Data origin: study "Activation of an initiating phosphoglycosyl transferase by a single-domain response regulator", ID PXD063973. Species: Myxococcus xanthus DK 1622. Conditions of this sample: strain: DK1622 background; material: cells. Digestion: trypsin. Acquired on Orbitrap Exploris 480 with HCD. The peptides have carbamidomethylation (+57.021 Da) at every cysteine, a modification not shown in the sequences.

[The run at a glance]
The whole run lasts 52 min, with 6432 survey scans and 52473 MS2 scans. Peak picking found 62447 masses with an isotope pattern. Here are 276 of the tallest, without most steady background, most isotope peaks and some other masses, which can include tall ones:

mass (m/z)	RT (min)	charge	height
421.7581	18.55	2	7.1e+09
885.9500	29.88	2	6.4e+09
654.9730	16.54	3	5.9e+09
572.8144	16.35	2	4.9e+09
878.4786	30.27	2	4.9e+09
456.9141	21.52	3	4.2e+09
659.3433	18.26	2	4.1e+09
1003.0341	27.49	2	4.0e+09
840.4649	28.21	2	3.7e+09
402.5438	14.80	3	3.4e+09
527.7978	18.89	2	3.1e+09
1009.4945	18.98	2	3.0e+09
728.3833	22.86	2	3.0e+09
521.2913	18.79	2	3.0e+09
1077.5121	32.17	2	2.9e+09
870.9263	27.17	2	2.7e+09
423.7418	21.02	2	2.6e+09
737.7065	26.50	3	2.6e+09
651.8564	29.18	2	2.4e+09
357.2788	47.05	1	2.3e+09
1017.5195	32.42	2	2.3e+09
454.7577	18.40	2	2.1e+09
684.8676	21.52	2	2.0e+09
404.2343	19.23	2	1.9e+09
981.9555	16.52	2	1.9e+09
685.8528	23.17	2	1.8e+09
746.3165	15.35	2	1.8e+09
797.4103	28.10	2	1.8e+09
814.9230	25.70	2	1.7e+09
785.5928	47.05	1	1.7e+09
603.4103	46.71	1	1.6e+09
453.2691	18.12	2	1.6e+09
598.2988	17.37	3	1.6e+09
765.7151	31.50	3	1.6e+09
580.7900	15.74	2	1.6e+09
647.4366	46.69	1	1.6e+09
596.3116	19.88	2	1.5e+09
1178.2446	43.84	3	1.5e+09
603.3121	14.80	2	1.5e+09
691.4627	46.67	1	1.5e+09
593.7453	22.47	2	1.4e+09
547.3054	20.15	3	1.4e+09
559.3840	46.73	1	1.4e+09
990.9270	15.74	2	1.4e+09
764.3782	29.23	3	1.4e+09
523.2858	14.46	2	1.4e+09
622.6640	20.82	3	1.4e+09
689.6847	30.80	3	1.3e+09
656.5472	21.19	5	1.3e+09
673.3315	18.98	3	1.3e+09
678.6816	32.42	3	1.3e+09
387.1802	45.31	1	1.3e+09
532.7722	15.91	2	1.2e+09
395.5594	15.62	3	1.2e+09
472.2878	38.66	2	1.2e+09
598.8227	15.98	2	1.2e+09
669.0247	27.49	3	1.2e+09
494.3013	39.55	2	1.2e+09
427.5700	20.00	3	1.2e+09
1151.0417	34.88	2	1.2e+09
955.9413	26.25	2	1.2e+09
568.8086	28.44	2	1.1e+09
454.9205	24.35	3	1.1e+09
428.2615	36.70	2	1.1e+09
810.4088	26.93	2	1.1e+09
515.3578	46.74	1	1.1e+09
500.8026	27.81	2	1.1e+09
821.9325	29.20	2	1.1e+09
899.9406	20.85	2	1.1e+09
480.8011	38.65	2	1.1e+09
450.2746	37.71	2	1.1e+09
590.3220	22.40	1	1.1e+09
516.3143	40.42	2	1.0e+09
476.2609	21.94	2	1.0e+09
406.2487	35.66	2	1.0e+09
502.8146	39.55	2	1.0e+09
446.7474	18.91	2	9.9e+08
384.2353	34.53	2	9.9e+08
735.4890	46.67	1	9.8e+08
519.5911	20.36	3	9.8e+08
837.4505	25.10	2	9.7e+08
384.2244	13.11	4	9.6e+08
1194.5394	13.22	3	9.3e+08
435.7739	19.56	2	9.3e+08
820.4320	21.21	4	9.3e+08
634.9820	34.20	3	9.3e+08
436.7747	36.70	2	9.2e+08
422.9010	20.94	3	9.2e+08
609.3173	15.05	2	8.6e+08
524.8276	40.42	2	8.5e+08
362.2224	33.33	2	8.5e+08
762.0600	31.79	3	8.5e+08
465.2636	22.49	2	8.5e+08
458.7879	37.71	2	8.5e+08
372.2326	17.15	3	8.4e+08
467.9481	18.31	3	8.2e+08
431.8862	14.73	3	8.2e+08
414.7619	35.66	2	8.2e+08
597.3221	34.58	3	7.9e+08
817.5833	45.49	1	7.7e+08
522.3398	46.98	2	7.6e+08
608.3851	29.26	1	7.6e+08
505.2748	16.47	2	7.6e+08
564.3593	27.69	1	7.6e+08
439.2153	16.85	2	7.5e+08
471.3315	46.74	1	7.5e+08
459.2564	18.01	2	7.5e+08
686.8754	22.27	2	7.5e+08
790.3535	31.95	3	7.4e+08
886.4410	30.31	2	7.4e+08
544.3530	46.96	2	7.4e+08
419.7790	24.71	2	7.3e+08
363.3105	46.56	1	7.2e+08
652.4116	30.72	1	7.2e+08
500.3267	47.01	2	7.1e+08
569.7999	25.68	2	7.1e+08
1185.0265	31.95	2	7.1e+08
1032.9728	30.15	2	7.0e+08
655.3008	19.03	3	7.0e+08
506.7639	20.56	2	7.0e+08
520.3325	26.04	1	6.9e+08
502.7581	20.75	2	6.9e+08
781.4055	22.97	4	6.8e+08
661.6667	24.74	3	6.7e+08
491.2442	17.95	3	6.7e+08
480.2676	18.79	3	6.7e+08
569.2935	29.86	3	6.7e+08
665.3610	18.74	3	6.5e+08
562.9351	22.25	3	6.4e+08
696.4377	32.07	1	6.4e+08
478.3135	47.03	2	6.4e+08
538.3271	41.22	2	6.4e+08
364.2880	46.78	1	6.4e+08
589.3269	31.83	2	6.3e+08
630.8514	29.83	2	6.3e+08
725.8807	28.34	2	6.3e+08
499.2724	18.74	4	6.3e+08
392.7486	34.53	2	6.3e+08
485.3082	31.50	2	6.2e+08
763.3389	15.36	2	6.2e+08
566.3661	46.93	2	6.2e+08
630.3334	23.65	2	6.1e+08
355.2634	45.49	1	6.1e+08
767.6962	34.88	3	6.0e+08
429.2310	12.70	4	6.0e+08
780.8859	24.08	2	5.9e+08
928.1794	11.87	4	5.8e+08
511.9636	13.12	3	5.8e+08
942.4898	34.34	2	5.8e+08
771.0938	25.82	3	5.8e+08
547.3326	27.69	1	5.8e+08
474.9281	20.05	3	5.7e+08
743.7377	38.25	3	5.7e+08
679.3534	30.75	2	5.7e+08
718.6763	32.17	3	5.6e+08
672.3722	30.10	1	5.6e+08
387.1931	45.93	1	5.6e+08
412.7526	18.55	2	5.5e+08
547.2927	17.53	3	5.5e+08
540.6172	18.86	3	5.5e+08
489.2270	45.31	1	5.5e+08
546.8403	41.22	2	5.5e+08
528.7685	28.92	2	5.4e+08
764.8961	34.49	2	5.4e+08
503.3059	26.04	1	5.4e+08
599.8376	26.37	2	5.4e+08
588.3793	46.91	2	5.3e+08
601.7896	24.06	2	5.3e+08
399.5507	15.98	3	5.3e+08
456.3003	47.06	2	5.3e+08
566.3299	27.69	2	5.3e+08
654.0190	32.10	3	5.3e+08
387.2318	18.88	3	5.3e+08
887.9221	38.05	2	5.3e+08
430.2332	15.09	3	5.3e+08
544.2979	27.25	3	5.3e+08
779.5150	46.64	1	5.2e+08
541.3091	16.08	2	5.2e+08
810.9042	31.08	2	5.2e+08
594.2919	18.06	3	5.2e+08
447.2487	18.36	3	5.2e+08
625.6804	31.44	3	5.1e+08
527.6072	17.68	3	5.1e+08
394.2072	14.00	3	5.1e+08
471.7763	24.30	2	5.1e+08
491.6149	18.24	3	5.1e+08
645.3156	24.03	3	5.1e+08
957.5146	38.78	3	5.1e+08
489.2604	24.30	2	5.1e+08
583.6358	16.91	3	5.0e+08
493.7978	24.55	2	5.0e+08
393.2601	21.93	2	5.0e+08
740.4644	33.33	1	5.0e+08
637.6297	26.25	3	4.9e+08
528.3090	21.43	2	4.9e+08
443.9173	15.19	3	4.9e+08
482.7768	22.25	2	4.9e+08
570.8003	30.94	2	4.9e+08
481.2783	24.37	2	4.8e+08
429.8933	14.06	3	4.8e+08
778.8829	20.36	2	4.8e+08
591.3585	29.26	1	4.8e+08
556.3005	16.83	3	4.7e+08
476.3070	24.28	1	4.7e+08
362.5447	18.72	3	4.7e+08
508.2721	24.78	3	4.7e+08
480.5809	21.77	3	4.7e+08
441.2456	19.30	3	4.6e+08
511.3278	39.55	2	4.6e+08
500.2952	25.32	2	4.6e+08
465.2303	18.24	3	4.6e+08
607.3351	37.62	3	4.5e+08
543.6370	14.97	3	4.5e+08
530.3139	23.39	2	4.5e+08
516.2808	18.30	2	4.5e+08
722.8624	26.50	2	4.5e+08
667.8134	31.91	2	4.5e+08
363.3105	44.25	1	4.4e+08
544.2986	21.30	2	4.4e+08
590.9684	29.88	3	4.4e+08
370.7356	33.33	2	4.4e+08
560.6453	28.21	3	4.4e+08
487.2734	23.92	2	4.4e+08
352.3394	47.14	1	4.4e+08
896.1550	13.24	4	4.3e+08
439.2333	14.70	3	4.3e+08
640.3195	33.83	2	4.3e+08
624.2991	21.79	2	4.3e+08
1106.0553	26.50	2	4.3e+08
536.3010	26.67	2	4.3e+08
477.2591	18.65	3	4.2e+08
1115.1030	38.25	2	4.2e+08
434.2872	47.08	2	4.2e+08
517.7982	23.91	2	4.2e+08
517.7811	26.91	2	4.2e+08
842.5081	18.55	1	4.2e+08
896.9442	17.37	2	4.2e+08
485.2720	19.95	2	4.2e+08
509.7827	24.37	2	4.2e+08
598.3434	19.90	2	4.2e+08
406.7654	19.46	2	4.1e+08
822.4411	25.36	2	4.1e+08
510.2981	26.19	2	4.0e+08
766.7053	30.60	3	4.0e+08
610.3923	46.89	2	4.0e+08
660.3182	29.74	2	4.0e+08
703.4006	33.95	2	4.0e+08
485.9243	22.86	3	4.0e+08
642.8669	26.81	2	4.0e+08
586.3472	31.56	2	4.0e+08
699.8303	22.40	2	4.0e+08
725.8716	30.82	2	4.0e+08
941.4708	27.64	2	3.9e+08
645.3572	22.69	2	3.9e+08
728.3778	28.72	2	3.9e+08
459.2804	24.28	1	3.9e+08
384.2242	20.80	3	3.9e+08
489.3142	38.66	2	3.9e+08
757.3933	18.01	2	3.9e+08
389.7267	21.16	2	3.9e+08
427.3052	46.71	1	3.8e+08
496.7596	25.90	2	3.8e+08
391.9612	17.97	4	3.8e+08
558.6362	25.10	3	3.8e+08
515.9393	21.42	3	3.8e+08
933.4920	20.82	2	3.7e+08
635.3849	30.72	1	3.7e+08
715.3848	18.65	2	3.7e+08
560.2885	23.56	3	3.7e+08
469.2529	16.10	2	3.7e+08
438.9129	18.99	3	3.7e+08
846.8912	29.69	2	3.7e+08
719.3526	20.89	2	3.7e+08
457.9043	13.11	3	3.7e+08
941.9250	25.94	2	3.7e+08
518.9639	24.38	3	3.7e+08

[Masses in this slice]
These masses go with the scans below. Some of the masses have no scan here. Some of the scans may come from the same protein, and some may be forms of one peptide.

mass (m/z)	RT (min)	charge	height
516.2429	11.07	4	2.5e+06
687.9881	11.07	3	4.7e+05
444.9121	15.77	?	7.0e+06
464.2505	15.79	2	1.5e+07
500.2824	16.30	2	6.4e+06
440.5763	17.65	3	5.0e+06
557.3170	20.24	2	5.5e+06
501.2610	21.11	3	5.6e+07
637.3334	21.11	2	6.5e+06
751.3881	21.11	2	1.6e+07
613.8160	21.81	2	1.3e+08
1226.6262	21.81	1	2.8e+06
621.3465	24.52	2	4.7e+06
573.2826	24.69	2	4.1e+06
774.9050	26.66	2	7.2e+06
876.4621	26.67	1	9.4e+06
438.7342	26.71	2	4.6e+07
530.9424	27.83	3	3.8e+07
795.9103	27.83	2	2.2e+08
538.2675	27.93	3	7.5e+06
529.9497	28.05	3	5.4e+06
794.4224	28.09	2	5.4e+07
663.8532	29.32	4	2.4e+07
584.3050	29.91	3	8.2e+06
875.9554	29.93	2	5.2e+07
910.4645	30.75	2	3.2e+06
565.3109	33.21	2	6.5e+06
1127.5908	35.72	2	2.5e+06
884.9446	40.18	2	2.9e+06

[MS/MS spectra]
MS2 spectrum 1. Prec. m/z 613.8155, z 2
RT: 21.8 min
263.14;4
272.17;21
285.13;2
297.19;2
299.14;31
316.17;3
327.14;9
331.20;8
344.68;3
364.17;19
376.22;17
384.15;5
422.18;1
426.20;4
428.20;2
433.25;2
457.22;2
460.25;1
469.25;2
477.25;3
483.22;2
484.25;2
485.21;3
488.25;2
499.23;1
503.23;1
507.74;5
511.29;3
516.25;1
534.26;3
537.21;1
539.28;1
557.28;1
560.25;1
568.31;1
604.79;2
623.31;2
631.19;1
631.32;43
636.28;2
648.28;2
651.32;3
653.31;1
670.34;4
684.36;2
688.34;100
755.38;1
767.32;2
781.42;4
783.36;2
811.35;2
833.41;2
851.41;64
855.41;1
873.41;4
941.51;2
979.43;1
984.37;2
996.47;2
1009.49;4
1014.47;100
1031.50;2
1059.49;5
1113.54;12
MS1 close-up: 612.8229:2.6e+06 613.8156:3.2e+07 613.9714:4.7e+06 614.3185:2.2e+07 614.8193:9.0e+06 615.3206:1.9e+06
Match: IVYYGPGLCGK, 0.99
Matched peaks: 263.14 internal VY, 299.14 internal YY-CO, 316.17 y6(2+), 327.14 internal YY, 344.68 y7(2+), 364.17 y3, 376.22 b3, 384.15 internal YYG, 426.20 y8(2+), 428.20 internal PGLC, 477.25 y4, 485.21 internal PGLCG, 499.23 y9-NH3(2+), 507.74 y9(2+), 511.29 a4, 534.26 y5, 539.28 b4, 631.32 y6, 688.34 y7, 851.41 y8, 1014.47 y9, 1113.54 y10

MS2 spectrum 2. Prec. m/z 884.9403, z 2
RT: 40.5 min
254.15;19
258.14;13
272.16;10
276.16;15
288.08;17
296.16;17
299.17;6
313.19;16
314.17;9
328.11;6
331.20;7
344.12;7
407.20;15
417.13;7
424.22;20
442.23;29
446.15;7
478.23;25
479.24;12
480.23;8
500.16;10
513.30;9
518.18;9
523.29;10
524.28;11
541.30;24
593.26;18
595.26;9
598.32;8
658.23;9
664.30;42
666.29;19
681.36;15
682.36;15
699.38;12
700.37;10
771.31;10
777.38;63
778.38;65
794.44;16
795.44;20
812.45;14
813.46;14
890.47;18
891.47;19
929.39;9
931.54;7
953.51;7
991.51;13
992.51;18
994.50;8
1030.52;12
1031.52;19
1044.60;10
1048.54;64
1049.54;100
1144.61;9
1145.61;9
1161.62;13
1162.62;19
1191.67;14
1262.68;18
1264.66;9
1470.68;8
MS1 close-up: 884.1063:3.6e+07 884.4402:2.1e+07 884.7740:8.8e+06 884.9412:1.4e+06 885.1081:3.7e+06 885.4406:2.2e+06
Match: DNNYAFLEEVAGSIVK, 0.90
Matched peaks: 344.12 b3, 1044.60 y10, 1191.67 y11, 1262.68 y12

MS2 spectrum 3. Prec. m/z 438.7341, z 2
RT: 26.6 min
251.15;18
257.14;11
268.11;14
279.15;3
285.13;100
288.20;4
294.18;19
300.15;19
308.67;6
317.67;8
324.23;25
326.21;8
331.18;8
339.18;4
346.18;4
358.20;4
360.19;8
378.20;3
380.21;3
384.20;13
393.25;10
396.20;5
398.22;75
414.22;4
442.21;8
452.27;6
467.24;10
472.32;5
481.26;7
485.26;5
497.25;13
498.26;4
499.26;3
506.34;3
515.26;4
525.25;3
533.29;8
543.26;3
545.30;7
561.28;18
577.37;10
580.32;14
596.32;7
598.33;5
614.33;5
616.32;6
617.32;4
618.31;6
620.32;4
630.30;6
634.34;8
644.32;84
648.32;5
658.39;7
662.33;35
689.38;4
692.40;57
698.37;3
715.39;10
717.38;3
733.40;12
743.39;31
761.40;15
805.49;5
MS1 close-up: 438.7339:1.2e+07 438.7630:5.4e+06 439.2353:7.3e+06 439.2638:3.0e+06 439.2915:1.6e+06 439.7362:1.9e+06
Match: FHLYTVP, 0.95
Matched peaks: 251.15 internal HL, 257.14 a2, 285.13 b2, 360.19 internal LYT-H2O, 378.20 internal LYT, 380.21 b3-H2O, 398.22 b3, 515.26 internal HLYT, 533.29 a4, 561.28 b4, 634.34 a5, 644.32 b5-H2O, 662.33 b5, 733.40 a6, 743.39 b6-H2O, 761.40 b6

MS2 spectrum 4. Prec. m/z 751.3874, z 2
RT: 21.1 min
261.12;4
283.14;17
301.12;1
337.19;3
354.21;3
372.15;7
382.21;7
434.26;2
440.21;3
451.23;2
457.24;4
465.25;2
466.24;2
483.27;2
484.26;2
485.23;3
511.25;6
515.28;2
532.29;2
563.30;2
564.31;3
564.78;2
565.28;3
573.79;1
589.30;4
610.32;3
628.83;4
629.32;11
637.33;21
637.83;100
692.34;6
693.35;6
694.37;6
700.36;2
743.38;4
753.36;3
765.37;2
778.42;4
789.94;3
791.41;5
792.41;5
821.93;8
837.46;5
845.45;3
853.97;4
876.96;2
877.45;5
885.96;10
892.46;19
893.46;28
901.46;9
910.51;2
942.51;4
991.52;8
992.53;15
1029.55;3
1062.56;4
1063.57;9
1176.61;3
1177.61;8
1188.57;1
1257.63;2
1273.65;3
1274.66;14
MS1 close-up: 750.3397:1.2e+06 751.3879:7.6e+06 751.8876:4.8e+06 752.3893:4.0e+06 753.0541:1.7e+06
Match: DLPNAVTVEEMRK, 0.99
Matched peaks: 283.14 internal PNA, 382.21 internal PNAV, 434.26 y3, 440.21 b4, 511.25 b5, 563.30 y4, 610.32 b6, 637.33 y11(2+), 692.34 y5, 791.41 y6, 892.46 y7, 991.52 y8, 1062.56 y9, 1176.61 y10

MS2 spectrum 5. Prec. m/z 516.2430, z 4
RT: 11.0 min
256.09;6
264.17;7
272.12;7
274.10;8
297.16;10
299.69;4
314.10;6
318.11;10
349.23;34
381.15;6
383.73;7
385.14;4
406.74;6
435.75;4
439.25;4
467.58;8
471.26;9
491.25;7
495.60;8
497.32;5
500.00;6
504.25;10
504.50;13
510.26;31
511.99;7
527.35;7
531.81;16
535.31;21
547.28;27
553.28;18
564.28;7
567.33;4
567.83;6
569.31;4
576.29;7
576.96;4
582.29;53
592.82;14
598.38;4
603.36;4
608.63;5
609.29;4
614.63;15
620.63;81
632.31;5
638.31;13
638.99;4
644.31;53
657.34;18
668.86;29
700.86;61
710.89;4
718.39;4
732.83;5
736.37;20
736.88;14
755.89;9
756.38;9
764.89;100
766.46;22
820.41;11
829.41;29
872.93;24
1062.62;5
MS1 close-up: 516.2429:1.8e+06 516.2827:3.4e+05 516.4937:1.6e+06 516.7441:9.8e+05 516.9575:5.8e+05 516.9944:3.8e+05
Match: MADSEGASEDKEDVAPVRR, 0.99
Matched peaks: 256.09 internal ADS-H2O, 264.17 y4(2+), 274.10 internal ADS, 299.69 y5(2+), 318.11 b3, 349.23 y6(2+), 406.74 y7(2+), 467.58 y12(3+), 471.26 y8(2+), 491.25 y13(3+), 510.26 y14(3+), 511.99 precursor-NH3(4+), 527.35 y4, 535.31 y9(2+), 553.28 y15(3+), 582.29 y16(3+), 592.82 y10(2+), 598.38 y5, 620.63 y17(3+), 644.31 y18(3+), 657.34 y11(2+), 700.86 y12(2+), 736.37 y13(2+), 755.89 y14-H2O(2+), 756.38 y14-NH3(2+), 764.89 y14(2+), 820.41 y15-H2O(2+), 829.41 y15(2+), 872.93 y16(2+)

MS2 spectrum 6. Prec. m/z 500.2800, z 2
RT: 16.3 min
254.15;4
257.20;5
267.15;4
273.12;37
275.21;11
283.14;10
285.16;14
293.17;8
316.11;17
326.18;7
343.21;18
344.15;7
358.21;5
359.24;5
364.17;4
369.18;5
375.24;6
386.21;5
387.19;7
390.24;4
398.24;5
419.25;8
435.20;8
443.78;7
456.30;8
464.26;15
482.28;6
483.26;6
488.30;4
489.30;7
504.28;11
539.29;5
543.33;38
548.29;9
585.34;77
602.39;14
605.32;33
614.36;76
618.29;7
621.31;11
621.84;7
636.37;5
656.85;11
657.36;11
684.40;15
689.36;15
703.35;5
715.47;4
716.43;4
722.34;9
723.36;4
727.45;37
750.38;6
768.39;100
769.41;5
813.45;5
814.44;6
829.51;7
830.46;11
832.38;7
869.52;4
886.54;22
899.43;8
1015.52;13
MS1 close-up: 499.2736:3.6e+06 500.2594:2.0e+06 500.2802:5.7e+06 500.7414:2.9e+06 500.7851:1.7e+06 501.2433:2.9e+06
Match: SGQIASLPAR, 0.90
Matched peaks: 273.12 b3, 326.18 y3-NH3, 343.21 y3, 358.21 a4, 369.18 b4-NH3, 386.21 b4, 419.25 y8-H2O(2+), 543.33 y5, 614.36 y6, 657.36 b7, 727.45 y7
Probably mixed in: IGNLLVDKK, charge 2, m/z 500.31; its peaks: 275.21 y2, 285.16 b3, 390.24 y3, 398.24 b4, 489.30 y4, 602.39 y5, 715.47 y6, 829.51 y7, 886.54 y8

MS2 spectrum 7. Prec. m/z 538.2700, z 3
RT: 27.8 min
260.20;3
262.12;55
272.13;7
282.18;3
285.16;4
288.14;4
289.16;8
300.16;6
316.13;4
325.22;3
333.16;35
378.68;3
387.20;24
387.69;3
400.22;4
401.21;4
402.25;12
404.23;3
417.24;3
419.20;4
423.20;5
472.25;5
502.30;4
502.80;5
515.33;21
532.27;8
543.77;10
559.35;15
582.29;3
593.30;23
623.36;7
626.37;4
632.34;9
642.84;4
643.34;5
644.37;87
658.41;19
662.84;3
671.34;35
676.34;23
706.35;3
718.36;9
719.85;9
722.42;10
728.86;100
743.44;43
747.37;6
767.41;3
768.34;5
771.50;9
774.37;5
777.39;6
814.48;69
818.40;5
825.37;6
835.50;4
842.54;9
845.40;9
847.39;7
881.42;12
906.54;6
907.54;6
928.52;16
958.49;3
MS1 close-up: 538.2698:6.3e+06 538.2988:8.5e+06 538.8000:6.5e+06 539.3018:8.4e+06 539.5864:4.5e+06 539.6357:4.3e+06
Match: no confident match

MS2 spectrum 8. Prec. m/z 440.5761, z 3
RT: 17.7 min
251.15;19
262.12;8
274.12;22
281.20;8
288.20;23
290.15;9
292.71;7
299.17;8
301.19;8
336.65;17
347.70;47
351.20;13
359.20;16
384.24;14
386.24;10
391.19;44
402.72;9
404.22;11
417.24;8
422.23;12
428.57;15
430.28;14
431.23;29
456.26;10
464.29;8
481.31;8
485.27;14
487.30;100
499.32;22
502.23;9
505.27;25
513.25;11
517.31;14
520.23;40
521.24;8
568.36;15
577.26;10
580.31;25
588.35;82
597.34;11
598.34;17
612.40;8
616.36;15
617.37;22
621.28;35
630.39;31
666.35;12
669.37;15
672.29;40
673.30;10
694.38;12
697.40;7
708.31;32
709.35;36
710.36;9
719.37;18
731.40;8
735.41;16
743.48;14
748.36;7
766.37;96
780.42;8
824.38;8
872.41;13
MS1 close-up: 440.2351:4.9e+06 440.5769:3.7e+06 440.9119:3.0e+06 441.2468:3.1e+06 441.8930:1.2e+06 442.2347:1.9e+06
Match: GKLISLSTETDR, 0.99
Matched peaks: 281.20 b3-H2O, 290.15 y2, 391.19 y3, 456.26 b9-H2O(2+), 481.31 b5-H2O, 499.32 b5, 502.23 y4-H2O, 520.23 y4, 612.40 b6, 621.28 y5, 708.31 y6

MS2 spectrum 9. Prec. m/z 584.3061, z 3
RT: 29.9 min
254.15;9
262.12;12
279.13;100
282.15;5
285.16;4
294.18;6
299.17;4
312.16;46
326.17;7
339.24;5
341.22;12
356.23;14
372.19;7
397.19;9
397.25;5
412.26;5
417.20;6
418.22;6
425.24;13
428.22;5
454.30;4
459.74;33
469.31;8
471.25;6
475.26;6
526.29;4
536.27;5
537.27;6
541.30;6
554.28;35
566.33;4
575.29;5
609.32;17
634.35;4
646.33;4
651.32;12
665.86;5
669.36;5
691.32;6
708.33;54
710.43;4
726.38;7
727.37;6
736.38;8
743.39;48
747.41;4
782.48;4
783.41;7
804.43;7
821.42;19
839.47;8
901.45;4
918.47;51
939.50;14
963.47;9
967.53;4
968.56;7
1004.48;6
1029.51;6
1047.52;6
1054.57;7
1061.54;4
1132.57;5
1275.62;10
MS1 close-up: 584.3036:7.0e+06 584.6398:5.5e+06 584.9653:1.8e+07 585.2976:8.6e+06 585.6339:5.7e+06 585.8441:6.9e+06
Match: INLAEQGYDLNKIPY, 0.99
Matched peaks: 279.13 y2, 341.22 b3, 412.26 b4, 541.30 b5, 634.35 y5, 669.36 b6, 726.38 b7, 1004.48 b9

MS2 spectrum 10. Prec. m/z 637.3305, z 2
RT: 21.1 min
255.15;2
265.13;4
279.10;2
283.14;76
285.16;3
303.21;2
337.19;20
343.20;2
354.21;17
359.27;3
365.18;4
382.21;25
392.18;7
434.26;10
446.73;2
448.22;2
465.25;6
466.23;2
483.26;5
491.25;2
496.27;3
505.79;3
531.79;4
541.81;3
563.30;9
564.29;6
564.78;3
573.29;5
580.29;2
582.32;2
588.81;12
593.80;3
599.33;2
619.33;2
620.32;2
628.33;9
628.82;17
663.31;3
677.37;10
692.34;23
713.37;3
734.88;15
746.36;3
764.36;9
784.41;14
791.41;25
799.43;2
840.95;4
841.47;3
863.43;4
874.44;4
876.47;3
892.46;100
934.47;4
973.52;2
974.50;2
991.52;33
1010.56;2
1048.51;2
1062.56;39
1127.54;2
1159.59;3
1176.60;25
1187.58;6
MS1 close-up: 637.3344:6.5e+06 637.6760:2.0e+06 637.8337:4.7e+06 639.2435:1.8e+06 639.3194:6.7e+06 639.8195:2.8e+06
Against scan 4, the neutral mass is about 228.11 Da lighter. The two peak together, so the shorter may have broken off the longer in the ion source. The peaks in common include that scan's y3, y4, y5, y6, y7, y8, y9 and y10. Shifted by that mass: that scan's b5 to 283.14 (b3 here), b6 to 382.21 (b4 here).
Match: PNAVTVEEMRK, 0.99
Matched peaks: 255.15 a3, 265.13 b3-H2O, 283.14 b3, 285.16 internal NAV, 303.21 y2, 354.21 a4, 365.18 b4-NH3, 382.21 b4, 434.26 y3, 446.73 y7(2+), 465.25 b5-H2O, 466.23 b5-NH3, 483.26 b5, 496.27 y8(2+), 531.79 y9(2+), 563.30 y4, 580.29 y10-NH3(2+), 582.32 b6, 588.81 y10(2+), 628.33 precursor-H2O(2+), 628.82 precursor-NH3(2+), 692.34 y5, 791.41 y6, 892.46 y7, 973.52 y8-H2O, 974.50 y8-NH3, 991.52 y8, 1062.56 y9, 1127.54 b10, 1176.60 y10

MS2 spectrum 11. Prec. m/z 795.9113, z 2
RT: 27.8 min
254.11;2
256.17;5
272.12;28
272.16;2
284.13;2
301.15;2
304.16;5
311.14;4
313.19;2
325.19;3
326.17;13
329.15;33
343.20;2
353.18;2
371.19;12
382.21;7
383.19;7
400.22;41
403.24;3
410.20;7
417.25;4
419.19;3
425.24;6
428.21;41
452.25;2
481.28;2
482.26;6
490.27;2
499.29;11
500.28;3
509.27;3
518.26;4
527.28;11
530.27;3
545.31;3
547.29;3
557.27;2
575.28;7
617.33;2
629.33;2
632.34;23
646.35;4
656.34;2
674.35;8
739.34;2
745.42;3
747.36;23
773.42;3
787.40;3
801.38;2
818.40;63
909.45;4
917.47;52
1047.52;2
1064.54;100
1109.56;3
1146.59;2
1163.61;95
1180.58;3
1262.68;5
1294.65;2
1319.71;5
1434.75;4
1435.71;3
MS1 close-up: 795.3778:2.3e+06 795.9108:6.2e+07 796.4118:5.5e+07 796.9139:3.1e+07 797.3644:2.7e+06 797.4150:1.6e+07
Match: GVDGVVFVADSQIER, 0.99
Matched peaks: 254.11 b3-H2O, 256.17 internal GVV, 272.12 b3, 301.15 a4, 304.16 y2, 311.14 b4-H2O, 329.15 b4, 353.18 internal QIE-H2O, 371.19 internal QIE, 400.22 y3-NH3, 403.24 internal GVVF, 410.20 b5-H2O, 417.25 y3, 428.21 b5, 499.29 a6, 509.27 b6-H2O, 527.28 b6, 545.31 y4, 632.34 y5, 656.34 b7-H2O, 674.35 b7, 747.36 y6, 773.42 b8, 787.40 precursor-NH3(2+), 818.40 y7, 917.47 y8, 1047.52 y9-NH3, 1064.54 y9, 1146.59 y10-NH3, 1163.61 y10, 1262.68 y11, 1319.71 y12

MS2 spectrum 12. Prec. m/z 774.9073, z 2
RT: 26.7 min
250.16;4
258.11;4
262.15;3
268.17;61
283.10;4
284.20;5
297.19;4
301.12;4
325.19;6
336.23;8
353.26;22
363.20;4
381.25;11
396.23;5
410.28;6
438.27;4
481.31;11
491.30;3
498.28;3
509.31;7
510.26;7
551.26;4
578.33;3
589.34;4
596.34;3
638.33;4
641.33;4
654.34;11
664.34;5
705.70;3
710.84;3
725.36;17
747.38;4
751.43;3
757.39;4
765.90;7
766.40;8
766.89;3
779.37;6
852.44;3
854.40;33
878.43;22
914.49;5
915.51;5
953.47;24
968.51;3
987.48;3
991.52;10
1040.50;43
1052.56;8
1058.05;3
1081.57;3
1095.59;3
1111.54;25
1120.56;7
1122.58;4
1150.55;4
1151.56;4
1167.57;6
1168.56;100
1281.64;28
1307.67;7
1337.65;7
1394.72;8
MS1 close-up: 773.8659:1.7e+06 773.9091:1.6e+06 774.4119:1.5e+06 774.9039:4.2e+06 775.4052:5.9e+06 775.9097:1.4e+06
Match: GPLLGASVESQFTSR, 0.99
Matched peaks: 250.16 b3-H2O, 262.15 y2, 268.17 b3, 284.20 internal LLG, 353.26 a4, 363.20 y3, 381.25 b4, 438.27 b5, 481.31 a6, 491.30 b6-H2O, 509.31 b6, 510.26 y4, 578.33 b7-H2O, 596.34 b7, 638.33 y5, 641.33 y12(2+), 725.36 y6, 765.90 precursor-H2O(2+), 766.40 precursor-H2O(2+)+i, 854.40 y7, 953.47 y8, 1040.50 y9, 1111.54 y10, 1150.55 y11-H2O, 1151.56 y11-H2O+i, 1168.56 y11, 1281.64 y12, 1394.72 y13

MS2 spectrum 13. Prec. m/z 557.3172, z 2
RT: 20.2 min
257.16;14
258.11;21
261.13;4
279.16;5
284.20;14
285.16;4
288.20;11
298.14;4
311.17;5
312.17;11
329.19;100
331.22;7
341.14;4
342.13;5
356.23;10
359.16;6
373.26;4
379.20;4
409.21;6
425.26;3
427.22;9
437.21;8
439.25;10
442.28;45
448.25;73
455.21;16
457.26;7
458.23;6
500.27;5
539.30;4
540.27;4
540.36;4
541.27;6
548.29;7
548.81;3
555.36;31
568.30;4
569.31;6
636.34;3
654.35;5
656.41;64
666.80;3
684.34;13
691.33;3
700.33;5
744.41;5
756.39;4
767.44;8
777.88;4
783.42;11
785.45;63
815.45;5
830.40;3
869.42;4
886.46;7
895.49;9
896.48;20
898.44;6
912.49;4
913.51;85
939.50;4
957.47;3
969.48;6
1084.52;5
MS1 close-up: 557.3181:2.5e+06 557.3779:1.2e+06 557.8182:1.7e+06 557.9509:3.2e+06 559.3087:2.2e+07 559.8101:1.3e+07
Match: TVQETLLPGR, 0.99
Matched peaks: 258.11 internal QE, 311.17 b3-H2O, 312.17 y3-NH3, 329.19 y3, 341.14 internal QET-H2O, 359.16 internal QET, 442.28 y4, 448.25 y8-H2O(2+), 457.26 y8(2+), 458.23 b4, 541.27 b5-H2O, 548.81 precursor-NH3(2+), 555.36 y5, 654.35 b6-H2O, 656.41 y6, 767.44 b7-H2O, 785.45 b7, 895.49 y8-H2O, 896.48 y8-NH3, 913.51 y8, 939.50 b9

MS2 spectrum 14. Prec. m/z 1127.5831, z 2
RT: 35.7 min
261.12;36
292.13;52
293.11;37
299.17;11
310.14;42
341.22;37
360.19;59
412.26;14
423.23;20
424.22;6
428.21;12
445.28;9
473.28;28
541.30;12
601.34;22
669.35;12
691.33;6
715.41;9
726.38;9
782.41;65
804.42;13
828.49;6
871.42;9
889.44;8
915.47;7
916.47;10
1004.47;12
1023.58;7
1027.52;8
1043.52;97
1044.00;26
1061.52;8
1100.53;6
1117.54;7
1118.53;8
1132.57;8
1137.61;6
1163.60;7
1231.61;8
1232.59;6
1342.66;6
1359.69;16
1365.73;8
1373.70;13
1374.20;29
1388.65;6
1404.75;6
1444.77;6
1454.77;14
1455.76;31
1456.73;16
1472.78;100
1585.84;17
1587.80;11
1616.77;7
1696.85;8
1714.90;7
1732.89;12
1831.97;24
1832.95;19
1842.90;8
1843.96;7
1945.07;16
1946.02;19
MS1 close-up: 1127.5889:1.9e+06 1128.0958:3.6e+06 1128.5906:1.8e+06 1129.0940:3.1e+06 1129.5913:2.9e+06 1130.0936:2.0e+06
Against scan 9, this peptide measures about 503.26 Da heavier. Recurring here: that scan's b3, b4, b5, b6, b7 and b9.
Match: INLAEQGYDLNKIPYVIQY, 0.90
Matched peaks: 261.12 internal PY, 292.13 y2-H2O, 293.11 y2-NH3, 299.17 internal NLA, 310.14 y2, 341.22 b3, 360.19 internal PYV, 412.26 b4, 423.23 y3, 428.21 internal NLAE, 473.28 internal IPYV, 541.30 b5, 601.34 internal PYVIQ, 669.35 b6, 726.38 b7, 782.41 y6, 871.42 b8-H2O, 889.44 b8, 916.47 b16(2+), 1004.47 b9, 1023.58 y8, 1100.53 b10-NH3, 1117.54 b10, 1118.53 b10+i, 1231.61 b11, 1342.66 b12-NH3, 1359.69 b12, 1365.73 y11, 1454.77 b13-H2O, 1455.76 b13-NH3, 1472.78 b13, 1585.84 y13, 1696.85 y14-NH3, 1714.90 b15-H2O, 1732.89 b15, 1831.97 b16, 1842.90 y15, 1945.07 b17

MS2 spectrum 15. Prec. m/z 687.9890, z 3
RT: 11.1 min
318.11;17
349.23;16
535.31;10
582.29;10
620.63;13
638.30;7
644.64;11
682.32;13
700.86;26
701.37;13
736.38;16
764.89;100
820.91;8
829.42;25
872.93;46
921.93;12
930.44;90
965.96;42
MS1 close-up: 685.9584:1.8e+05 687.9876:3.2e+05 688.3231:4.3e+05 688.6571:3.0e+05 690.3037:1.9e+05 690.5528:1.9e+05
The same neutral mass as scan 5, at another charge and at about the same time. Recurring here: scan 5's y6(2+), y9(2+), y12(2+), y13(2+), y14(2+), y15(2+), y16(2+) and y17(3+).
Match: MADSEGASEDKEDVAPVRR, 0.99
Matched peaks: 318.11 b3, 349.23 y6(2+), 535.31 y9(2+), 620.63 y17(3+), 682.32 precursor-NH3(3+), 700.86 y12(2+), 736.38 y13(2+), 764.89 y14(2+), 829.42 y15(2+), 872.93 y16(2+), 921.93 y17-NH3(2+), 930.44 y17(2+), 965.96 y18(2+)

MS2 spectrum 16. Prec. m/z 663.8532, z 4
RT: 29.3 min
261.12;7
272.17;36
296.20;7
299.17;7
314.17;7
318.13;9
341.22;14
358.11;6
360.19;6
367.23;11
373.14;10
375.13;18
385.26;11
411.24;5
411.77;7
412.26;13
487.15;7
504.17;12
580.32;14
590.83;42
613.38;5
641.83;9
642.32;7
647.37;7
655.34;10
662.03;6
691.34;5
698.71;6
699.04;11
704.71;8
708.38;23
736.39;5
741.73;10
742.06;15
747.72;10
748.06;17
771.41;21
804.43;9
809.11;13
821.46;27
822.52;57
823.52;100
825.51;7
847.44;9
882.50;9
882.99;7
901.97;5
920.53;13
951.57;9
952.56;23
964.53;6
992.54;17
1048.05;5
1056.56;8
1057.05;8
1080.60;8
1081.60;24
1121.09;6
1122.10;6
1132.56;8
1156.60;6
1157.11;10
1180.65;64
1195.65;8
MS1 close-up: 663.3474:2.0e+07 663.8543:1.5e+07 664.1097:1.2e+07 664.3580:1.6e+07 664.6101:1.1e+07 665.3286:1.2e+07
Compared with scan 14, this peptide measures about 398.23 Da heavier. Shared peaks include scan 14's b3 and b4. Moved by the same mass: that scan's y2 to 708.38 (y5 here), y3 to 821.46 (y6 here), y6 to 1180.65 (y9 here).
Match: INLAEQGYDLNKIPYVIQYNKR, 0.90
Matched peaks: 299.17 internal NLA, 314.17 internal LAE, 341.22 b3, 360.19 internal PYV, 411.24 y6(2+), 412.26 b4, 580.32 y4, 590.83 y9(2+), 647.37 y10(2+), 662.03 y16(3+), 704.71 y17(3+), 708.38 y5, 747.72 y18(3+), 748.06 y18(3+)+i, 771.41 y19(3+), 804.43 y6-NH3, 809.11 y20(3+), 821.46 y6, 882.50 y14(2+), 920.53 y7, 992.54 y16(2+), 1048.05 y17-NH3(2+), 1056.56 y17(2+), 1121.09 y18(2+), 1156.60 y19(2+), 1157.11 y19(2+)+i, 1180.65 y9

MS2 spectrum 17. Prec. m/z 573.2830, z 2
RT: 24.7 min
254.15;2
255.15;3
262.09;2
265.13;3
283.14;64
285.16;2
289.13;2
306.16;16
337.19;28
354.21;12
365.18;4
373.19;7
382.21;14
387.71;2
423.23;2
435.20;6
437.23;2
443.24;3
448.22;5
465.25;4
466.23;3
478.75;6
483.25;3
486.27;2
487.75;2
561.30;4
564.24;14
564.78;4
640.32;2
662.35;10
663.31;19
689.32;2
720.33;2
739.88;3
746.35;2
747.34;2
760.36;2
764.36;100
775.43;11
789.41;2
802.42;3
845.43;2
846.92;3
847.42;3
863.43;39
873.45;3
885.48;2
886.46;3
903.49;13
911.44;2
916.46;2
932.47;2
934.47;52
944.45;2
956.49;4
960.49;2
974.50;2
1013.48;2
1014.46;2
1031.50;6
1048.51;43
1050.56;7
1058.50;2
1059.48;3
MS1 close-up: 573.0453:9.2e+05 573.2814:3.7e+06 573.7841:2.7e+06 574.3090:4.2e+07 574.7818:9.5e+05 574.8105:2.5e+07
Compared with scan 10, this peptide measures about 128.10 Da lighter. Recurring here: scan 10's b3, b4 and b5. Shifted by that mass: scan 10's y3 to 306.16 (y2 here), y4 to 435.20 (y3 here), y5 to 564.24 (y4 here), y6 to 663.31 (y5 here), y7 to 764.36 (y6 here).
Match: PNAVTVEEMR, 0.99
Matched peaks: 255.15 a3, 265.13 b3-H2O, 283.14 b3, 285.16 internal NAV, 289.13 y2-NH3, 306.16 y2, 354.21 a4, 365.18 b4-NH3, 382.21 b4, 435.20 y3, 465.25 b5-H2O, 466.23 b5-NH3, 483.25 b5, 564.24 y4, 564.78 precursor-NH3(2+), 663.31 y5, 746.35 y6-H2O, 747.34 y6-NH3, 764.36 y6, 863.43 y7, 916.46 y8-H2O, 934.47 y8, 1048.51 y9

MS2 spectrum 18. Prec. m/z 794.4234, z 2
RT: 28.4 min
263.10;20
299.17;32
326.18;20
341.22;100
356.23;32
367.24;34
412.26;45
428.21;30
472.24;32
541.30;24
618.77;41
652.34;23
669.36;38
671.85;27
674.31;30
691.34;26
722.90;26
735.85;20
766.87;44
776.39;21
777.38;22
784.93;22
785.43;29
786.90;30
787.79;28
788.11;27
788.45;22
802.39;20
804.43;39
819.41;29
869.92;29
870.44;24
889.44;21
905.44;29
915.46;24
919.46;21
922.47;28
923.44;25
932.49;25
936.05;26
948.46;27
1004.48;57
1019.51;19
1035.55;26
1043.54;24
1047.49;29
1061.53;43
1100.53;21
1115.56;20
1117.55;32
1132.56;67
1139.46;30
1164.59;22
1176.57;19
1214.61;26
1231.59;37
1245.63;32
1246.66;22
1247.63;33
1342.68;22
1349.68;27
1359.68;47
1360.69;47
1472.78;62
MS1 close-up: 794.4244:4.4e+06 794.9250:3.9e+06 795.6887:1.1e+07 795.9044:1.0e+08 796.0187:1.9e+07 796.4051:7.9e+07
Relative to scan 9, this peptide measures about 163.06 Da lighter. Recurring here: scan 9's b3, b4, b5, b6 and b9.
Match: INLAEQGYDLNKIP, 0.99
Matched peaks: 299.17 internal NLA, 341.22 b3, 356.23 internal LNK, 412.26 b4, 428.21 internal NLAE, 541.30 b5, 652.34 b6-NH3, 669.36 b6, 671.85 b12-NH3(2+), 785.43 precursor-H2O(2+), 889.44 b8, 1004.48 b9, 1100.53 b10-NH3, 1117.55 b10, 1176.57 y10, 1231.59 b11, 1247.63 y11, 1342.68 b12-NH3, 1359.68 b12, 1360.69 y12, 1472.78 b13

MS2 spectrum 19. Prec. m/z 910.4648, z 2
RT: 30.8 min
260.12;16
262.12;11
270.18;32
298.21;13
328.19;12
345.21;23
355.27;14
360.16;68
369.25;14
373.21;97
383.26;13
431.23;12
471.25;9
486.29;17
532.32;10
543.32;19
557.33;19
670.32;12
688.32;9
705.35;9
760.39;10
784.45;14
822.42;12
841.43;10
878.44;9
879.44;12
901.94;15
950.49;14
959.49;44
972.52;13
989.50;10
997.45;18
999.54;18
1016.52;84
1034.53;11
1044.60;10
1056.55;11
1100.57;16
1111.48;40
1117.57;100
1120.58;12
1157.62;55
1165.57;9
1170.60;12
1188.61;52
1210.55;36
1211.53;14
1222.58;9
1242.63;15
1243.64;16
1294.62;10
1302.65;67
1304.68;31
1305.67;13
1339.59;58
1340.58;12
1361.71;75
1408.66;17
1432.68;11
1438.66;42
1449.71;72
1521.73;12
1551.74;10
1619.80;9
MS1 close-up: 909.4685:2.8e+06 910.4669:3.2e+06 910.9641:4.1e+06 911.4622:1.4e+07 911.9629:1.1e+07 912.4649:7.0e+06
Match: MDLVGFGTSQGAVALPEK, 0.99
Matched peaks: 262.12 internal GFG, 270.18 internal LVG, 328.19 internal DLV, 360.16 b3, 373.21 y3, 486.29 y4, 557.33 y5, 784.45 y8, 901.94 precursor-NH3(2+), 999.54 y10, 1100.57 y11, 1157.62 y12, 1304.68 y13, 1361.71 y14
Probably mixed in: TTGIFNATGPSQDLLMR, charge 2, m/z 911.46; its peaks: 260.12 b3, 532.32 y4, 705.35 b7, 959.49 y8, 1016.52 y9, 1117.57 y10, 1188.61 y11, 1302.65 y12, 1449.71 y13

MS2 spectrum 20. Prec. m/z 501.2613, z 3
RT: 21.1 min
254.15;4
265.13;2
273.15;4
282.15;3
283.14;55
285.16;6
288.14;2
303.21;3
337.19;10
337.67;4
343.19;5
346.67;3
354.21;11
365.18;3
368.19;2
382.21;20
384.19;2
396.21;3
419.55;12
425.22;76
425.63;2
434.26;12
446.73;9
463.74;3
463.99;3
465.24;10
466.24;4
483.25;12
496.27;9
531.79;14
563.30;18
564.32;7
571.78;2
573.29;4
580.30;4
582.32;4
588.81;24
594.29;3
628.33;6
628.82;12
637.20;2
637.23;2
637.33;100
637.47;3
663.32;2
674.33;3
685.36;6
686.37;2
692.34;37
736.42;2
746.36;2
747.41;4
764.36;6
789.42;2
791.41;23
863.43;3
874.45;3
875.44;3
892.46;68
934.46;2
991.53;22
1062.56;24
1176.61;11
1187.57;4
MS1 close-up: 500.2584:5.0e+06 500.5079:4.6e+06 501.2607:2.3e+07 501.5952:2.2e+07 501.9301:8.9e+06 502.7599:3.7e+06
The same neutral mass as scan 4, in a different charge state and at about the same time. The peaks in common include scan 4's y4, y5, y6, y7, y8, y9, y10 and y11(2+).
Match: DLPNAVTVEEMRK, 0.99
Matched peaks: 273.15 y4-H2O(2+), 282.15 y4(2+), 283.14 internal PNA, 285.16 internal NAV, 303.21 y2, 337.67 y5-H2O(2+), 346.67 y5(2+), 382.21 internal PNAV, 396.21 y6(2+), 425.22 y11(3+), 434.26 y3, 446.73 y7(2+), 483.25 internal PNAVT, 496.27 y8(2+), 531.79 y9(2+), 563.30 y4, 580.30 y10-NH3(2+), 582.32 internal PNAVTV, 588.81 y10(2+), 628.33 y11-H2O(2+), 628.82 y11-NH3(2+), 637.33 y11(2+), 674.33 y5-H2O, 685.36 y12-NH3(2+), 692.34 y5, 791.41 y6, 874.45 y7-H2O, 875.44 y7-H2O+i, 892.46 y7, 991.53 y8, 1062.56 y9, 1176.61 y10

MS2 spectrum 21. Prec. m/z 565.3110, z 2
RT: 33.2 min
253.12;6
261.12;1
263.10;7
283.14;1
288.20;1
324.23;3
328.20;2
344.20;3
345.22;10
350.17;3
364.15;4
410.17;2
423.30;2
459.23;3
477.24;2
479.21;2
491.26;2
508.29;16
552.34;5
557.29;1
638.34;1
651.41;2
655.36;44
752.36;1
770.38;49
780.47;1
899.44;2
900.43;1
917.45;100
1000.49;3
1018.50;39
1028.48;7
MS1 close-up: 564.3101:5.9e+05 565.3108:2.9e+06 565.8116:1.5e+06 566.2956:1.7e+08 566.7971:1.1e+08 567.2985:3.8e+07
Match: no reliable match
Seems to contain ions of: LTFDFYGIR, charge 2, m/z 566.30; its peaks: 288.20 y2, 345.22 y3, 477.24 b4, 508.29 y4, 655.36 y5, 770.38 y6, 917.45 y7, 1018.50 y8

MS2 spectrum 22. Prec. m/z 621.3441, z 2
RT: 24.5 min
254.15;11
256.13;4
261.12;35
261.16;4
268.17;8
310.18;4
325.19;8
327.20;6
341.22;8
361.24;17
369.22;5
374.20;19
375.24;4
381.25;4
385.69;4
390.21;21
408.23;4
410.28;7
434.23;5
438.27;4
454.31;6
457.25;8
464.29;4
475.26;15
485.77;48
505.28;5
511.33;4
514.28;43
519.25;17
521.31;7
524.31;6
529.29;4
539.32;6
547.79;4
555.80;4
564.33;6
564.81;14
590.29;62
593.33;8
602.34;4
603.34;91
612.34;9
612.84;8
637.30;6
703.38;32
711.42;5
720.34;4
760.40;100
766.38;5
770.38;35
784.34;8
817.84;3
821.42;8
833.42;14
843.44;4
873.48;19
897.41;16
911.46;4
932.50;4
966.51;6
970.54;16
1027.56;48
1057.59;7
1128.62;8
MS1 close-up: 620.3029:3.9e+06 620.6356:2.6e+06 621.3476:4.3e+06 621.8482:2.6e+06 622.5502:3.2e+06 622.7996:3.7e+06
Match: LTGPLGLAEGGTR, 0.99
Matched peaks: 254.15 b3-H2O, 256.13 internal TGP, 268.17 internal GPL, 325.19 internal GPLG, 341.22 a4, 369.22 b4, 381.25 internal PLGL, 390.21 y4, 464.29 b5-H2O, 485.77 y10(2+), 505.28 y11-H2O(2+), 511.33 a6, 514.28 y11(2+), 519.25 y5, 521.31 b6-H2O, 539.32 b6, 555.80 y12-H2O(2+), 564.81 y12(2+), 590.29 y6, 612.34 precursor-H2O(2+), 612.84 precursor-NH3(2+), 703.38 y7, 760.40 y8, 873.48 y9, 970.54 y10, 1027.56 y11

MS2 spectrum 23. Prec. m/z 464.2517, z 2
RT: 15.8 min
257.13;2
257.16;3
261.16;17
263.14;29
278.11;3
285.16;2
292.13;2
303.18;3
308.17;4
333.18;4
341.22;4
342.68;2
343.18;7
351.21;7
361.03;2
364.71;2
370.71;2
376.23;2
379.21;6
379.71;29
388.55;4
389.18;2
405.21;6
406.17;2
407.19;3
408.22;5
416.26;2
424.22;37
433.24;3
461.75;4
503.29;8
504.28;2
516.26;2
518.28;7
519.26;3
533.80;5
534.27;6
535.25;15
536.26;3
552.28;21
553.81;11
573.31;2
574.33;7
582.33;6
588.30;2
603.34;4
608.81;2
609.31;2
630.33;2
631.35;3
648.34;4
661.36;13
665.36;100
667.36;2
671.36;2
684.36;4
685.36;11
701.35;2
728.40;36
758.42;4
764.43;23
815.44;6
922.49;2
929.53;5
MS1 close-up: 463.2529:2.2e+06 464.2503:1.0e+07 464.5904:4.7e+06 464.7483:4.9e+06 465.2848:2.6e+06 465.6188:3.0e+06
Match: YVIQYNK, 0.99
Matched peaks: 261.16 y2, 263.14 b2, 278.11 internal YN, 292.13 internal QY, 333.18 y5(2+), 341.22 internal VIQ, 376.23 b3, 405.21 internal IQY, 407.19 y3-NH3, 424.22 y3, 504.28 b4, 534.27 y4-H2O, 535.25 y4-NH3, 552.28 y4, 648.34 y5-NH3, 665.36 y5, 764.43 y6

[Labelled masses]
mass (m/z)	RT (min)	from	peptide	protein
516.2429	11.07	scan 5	MADSEGASEDKEDVAPVRR	HAMP domain protein (Q1D3P3)
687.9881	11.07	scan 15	MADSEGASEDKEDVAPVRR	HAMP domain protein (Q1D3P3)
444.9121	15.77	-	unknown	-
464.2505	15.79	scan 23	YVIQYNK	mglA
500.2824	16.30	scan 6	SGQIASLPAR	HAMP domain protein (Q1D3P3)
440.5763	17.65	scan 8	GKLISLSTETDR	mglA
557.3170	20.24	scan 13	TVQETLLPGR	HAMP domain protein (Q1D3P3)
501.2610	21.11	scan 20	DLPNAVTVEEMRK	mglA
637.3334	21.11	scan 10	PNAVTVEEMRK	mglA
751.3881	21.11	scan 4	DLPNAVTVEEMRK	mglA
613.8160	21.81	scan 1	IVYYGPGLCGK	mglA
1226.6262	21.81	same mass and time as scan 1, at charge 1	IVYYGPGLCGK	mglA
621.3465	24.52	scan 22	LTGPLGLAEGGTR	HAMP domain protein (Q1D3P3)
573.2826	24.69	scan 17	PNAVTVEEMR	mglA
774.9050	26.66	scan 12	GPLLGASVESQFTSR	HAMP domain protein (Q1D3P3)
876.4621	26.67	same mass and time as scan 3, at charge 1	FHLYTVP	mglA
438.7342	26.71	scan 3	FHLYTVP	mglA
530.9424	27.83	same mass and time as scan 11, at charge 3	GVDGVVFVADSQIER	mglA
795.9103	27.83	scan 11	GVDGVVFVADSQIER	mglA
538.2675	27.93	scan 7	unknown	-
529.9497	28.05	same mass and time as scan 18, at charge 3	INLAEQGYDLNKIP	mglA
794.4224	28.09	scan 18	INLAEQGYDLNKIP	mglA
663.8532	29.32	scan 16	INLAEQGYDLNKIPYVIQYNKR	mglA
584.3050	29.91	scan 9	INLAEQGYDLNKIPY	mglA
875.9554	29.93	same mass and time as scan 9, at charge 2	INLAEQGYDLNKIPY	mglA
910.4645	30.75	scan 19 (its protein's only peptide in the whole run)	MDLVGFGTSQGAVALPEK	Response regulator (Q1D8Y3) (rests on one peptide)
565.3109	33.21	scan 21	unknown	-
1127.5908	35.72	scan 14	INLAEQGYDLNKIPYVIQY	mglA
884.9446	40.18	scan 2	DNNYAFLEEVAGSIVK	HAMP domain protein (Q1D3P3)

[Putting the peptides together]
- Scans 1, 3, 4, 8, 9, 10, 11, 14, 16, 17, 18, 20 and 23: 12 peptides of Mutual gliding-motility protein MglA (mglA, Q1DB04). These scans cover residues 15-25, 42-53, 74-80, 95-109 and 122-156 of its 195 residues.
- Scans 2, 5, 6, 12, 13, 15 and 22: 6 peptides of HAMP domain protein (MXAN_4562, Q1D3P3). These scans cover residues 45-57, 146-161, 179-197, 352-361 and 487-511 of its 591 residues.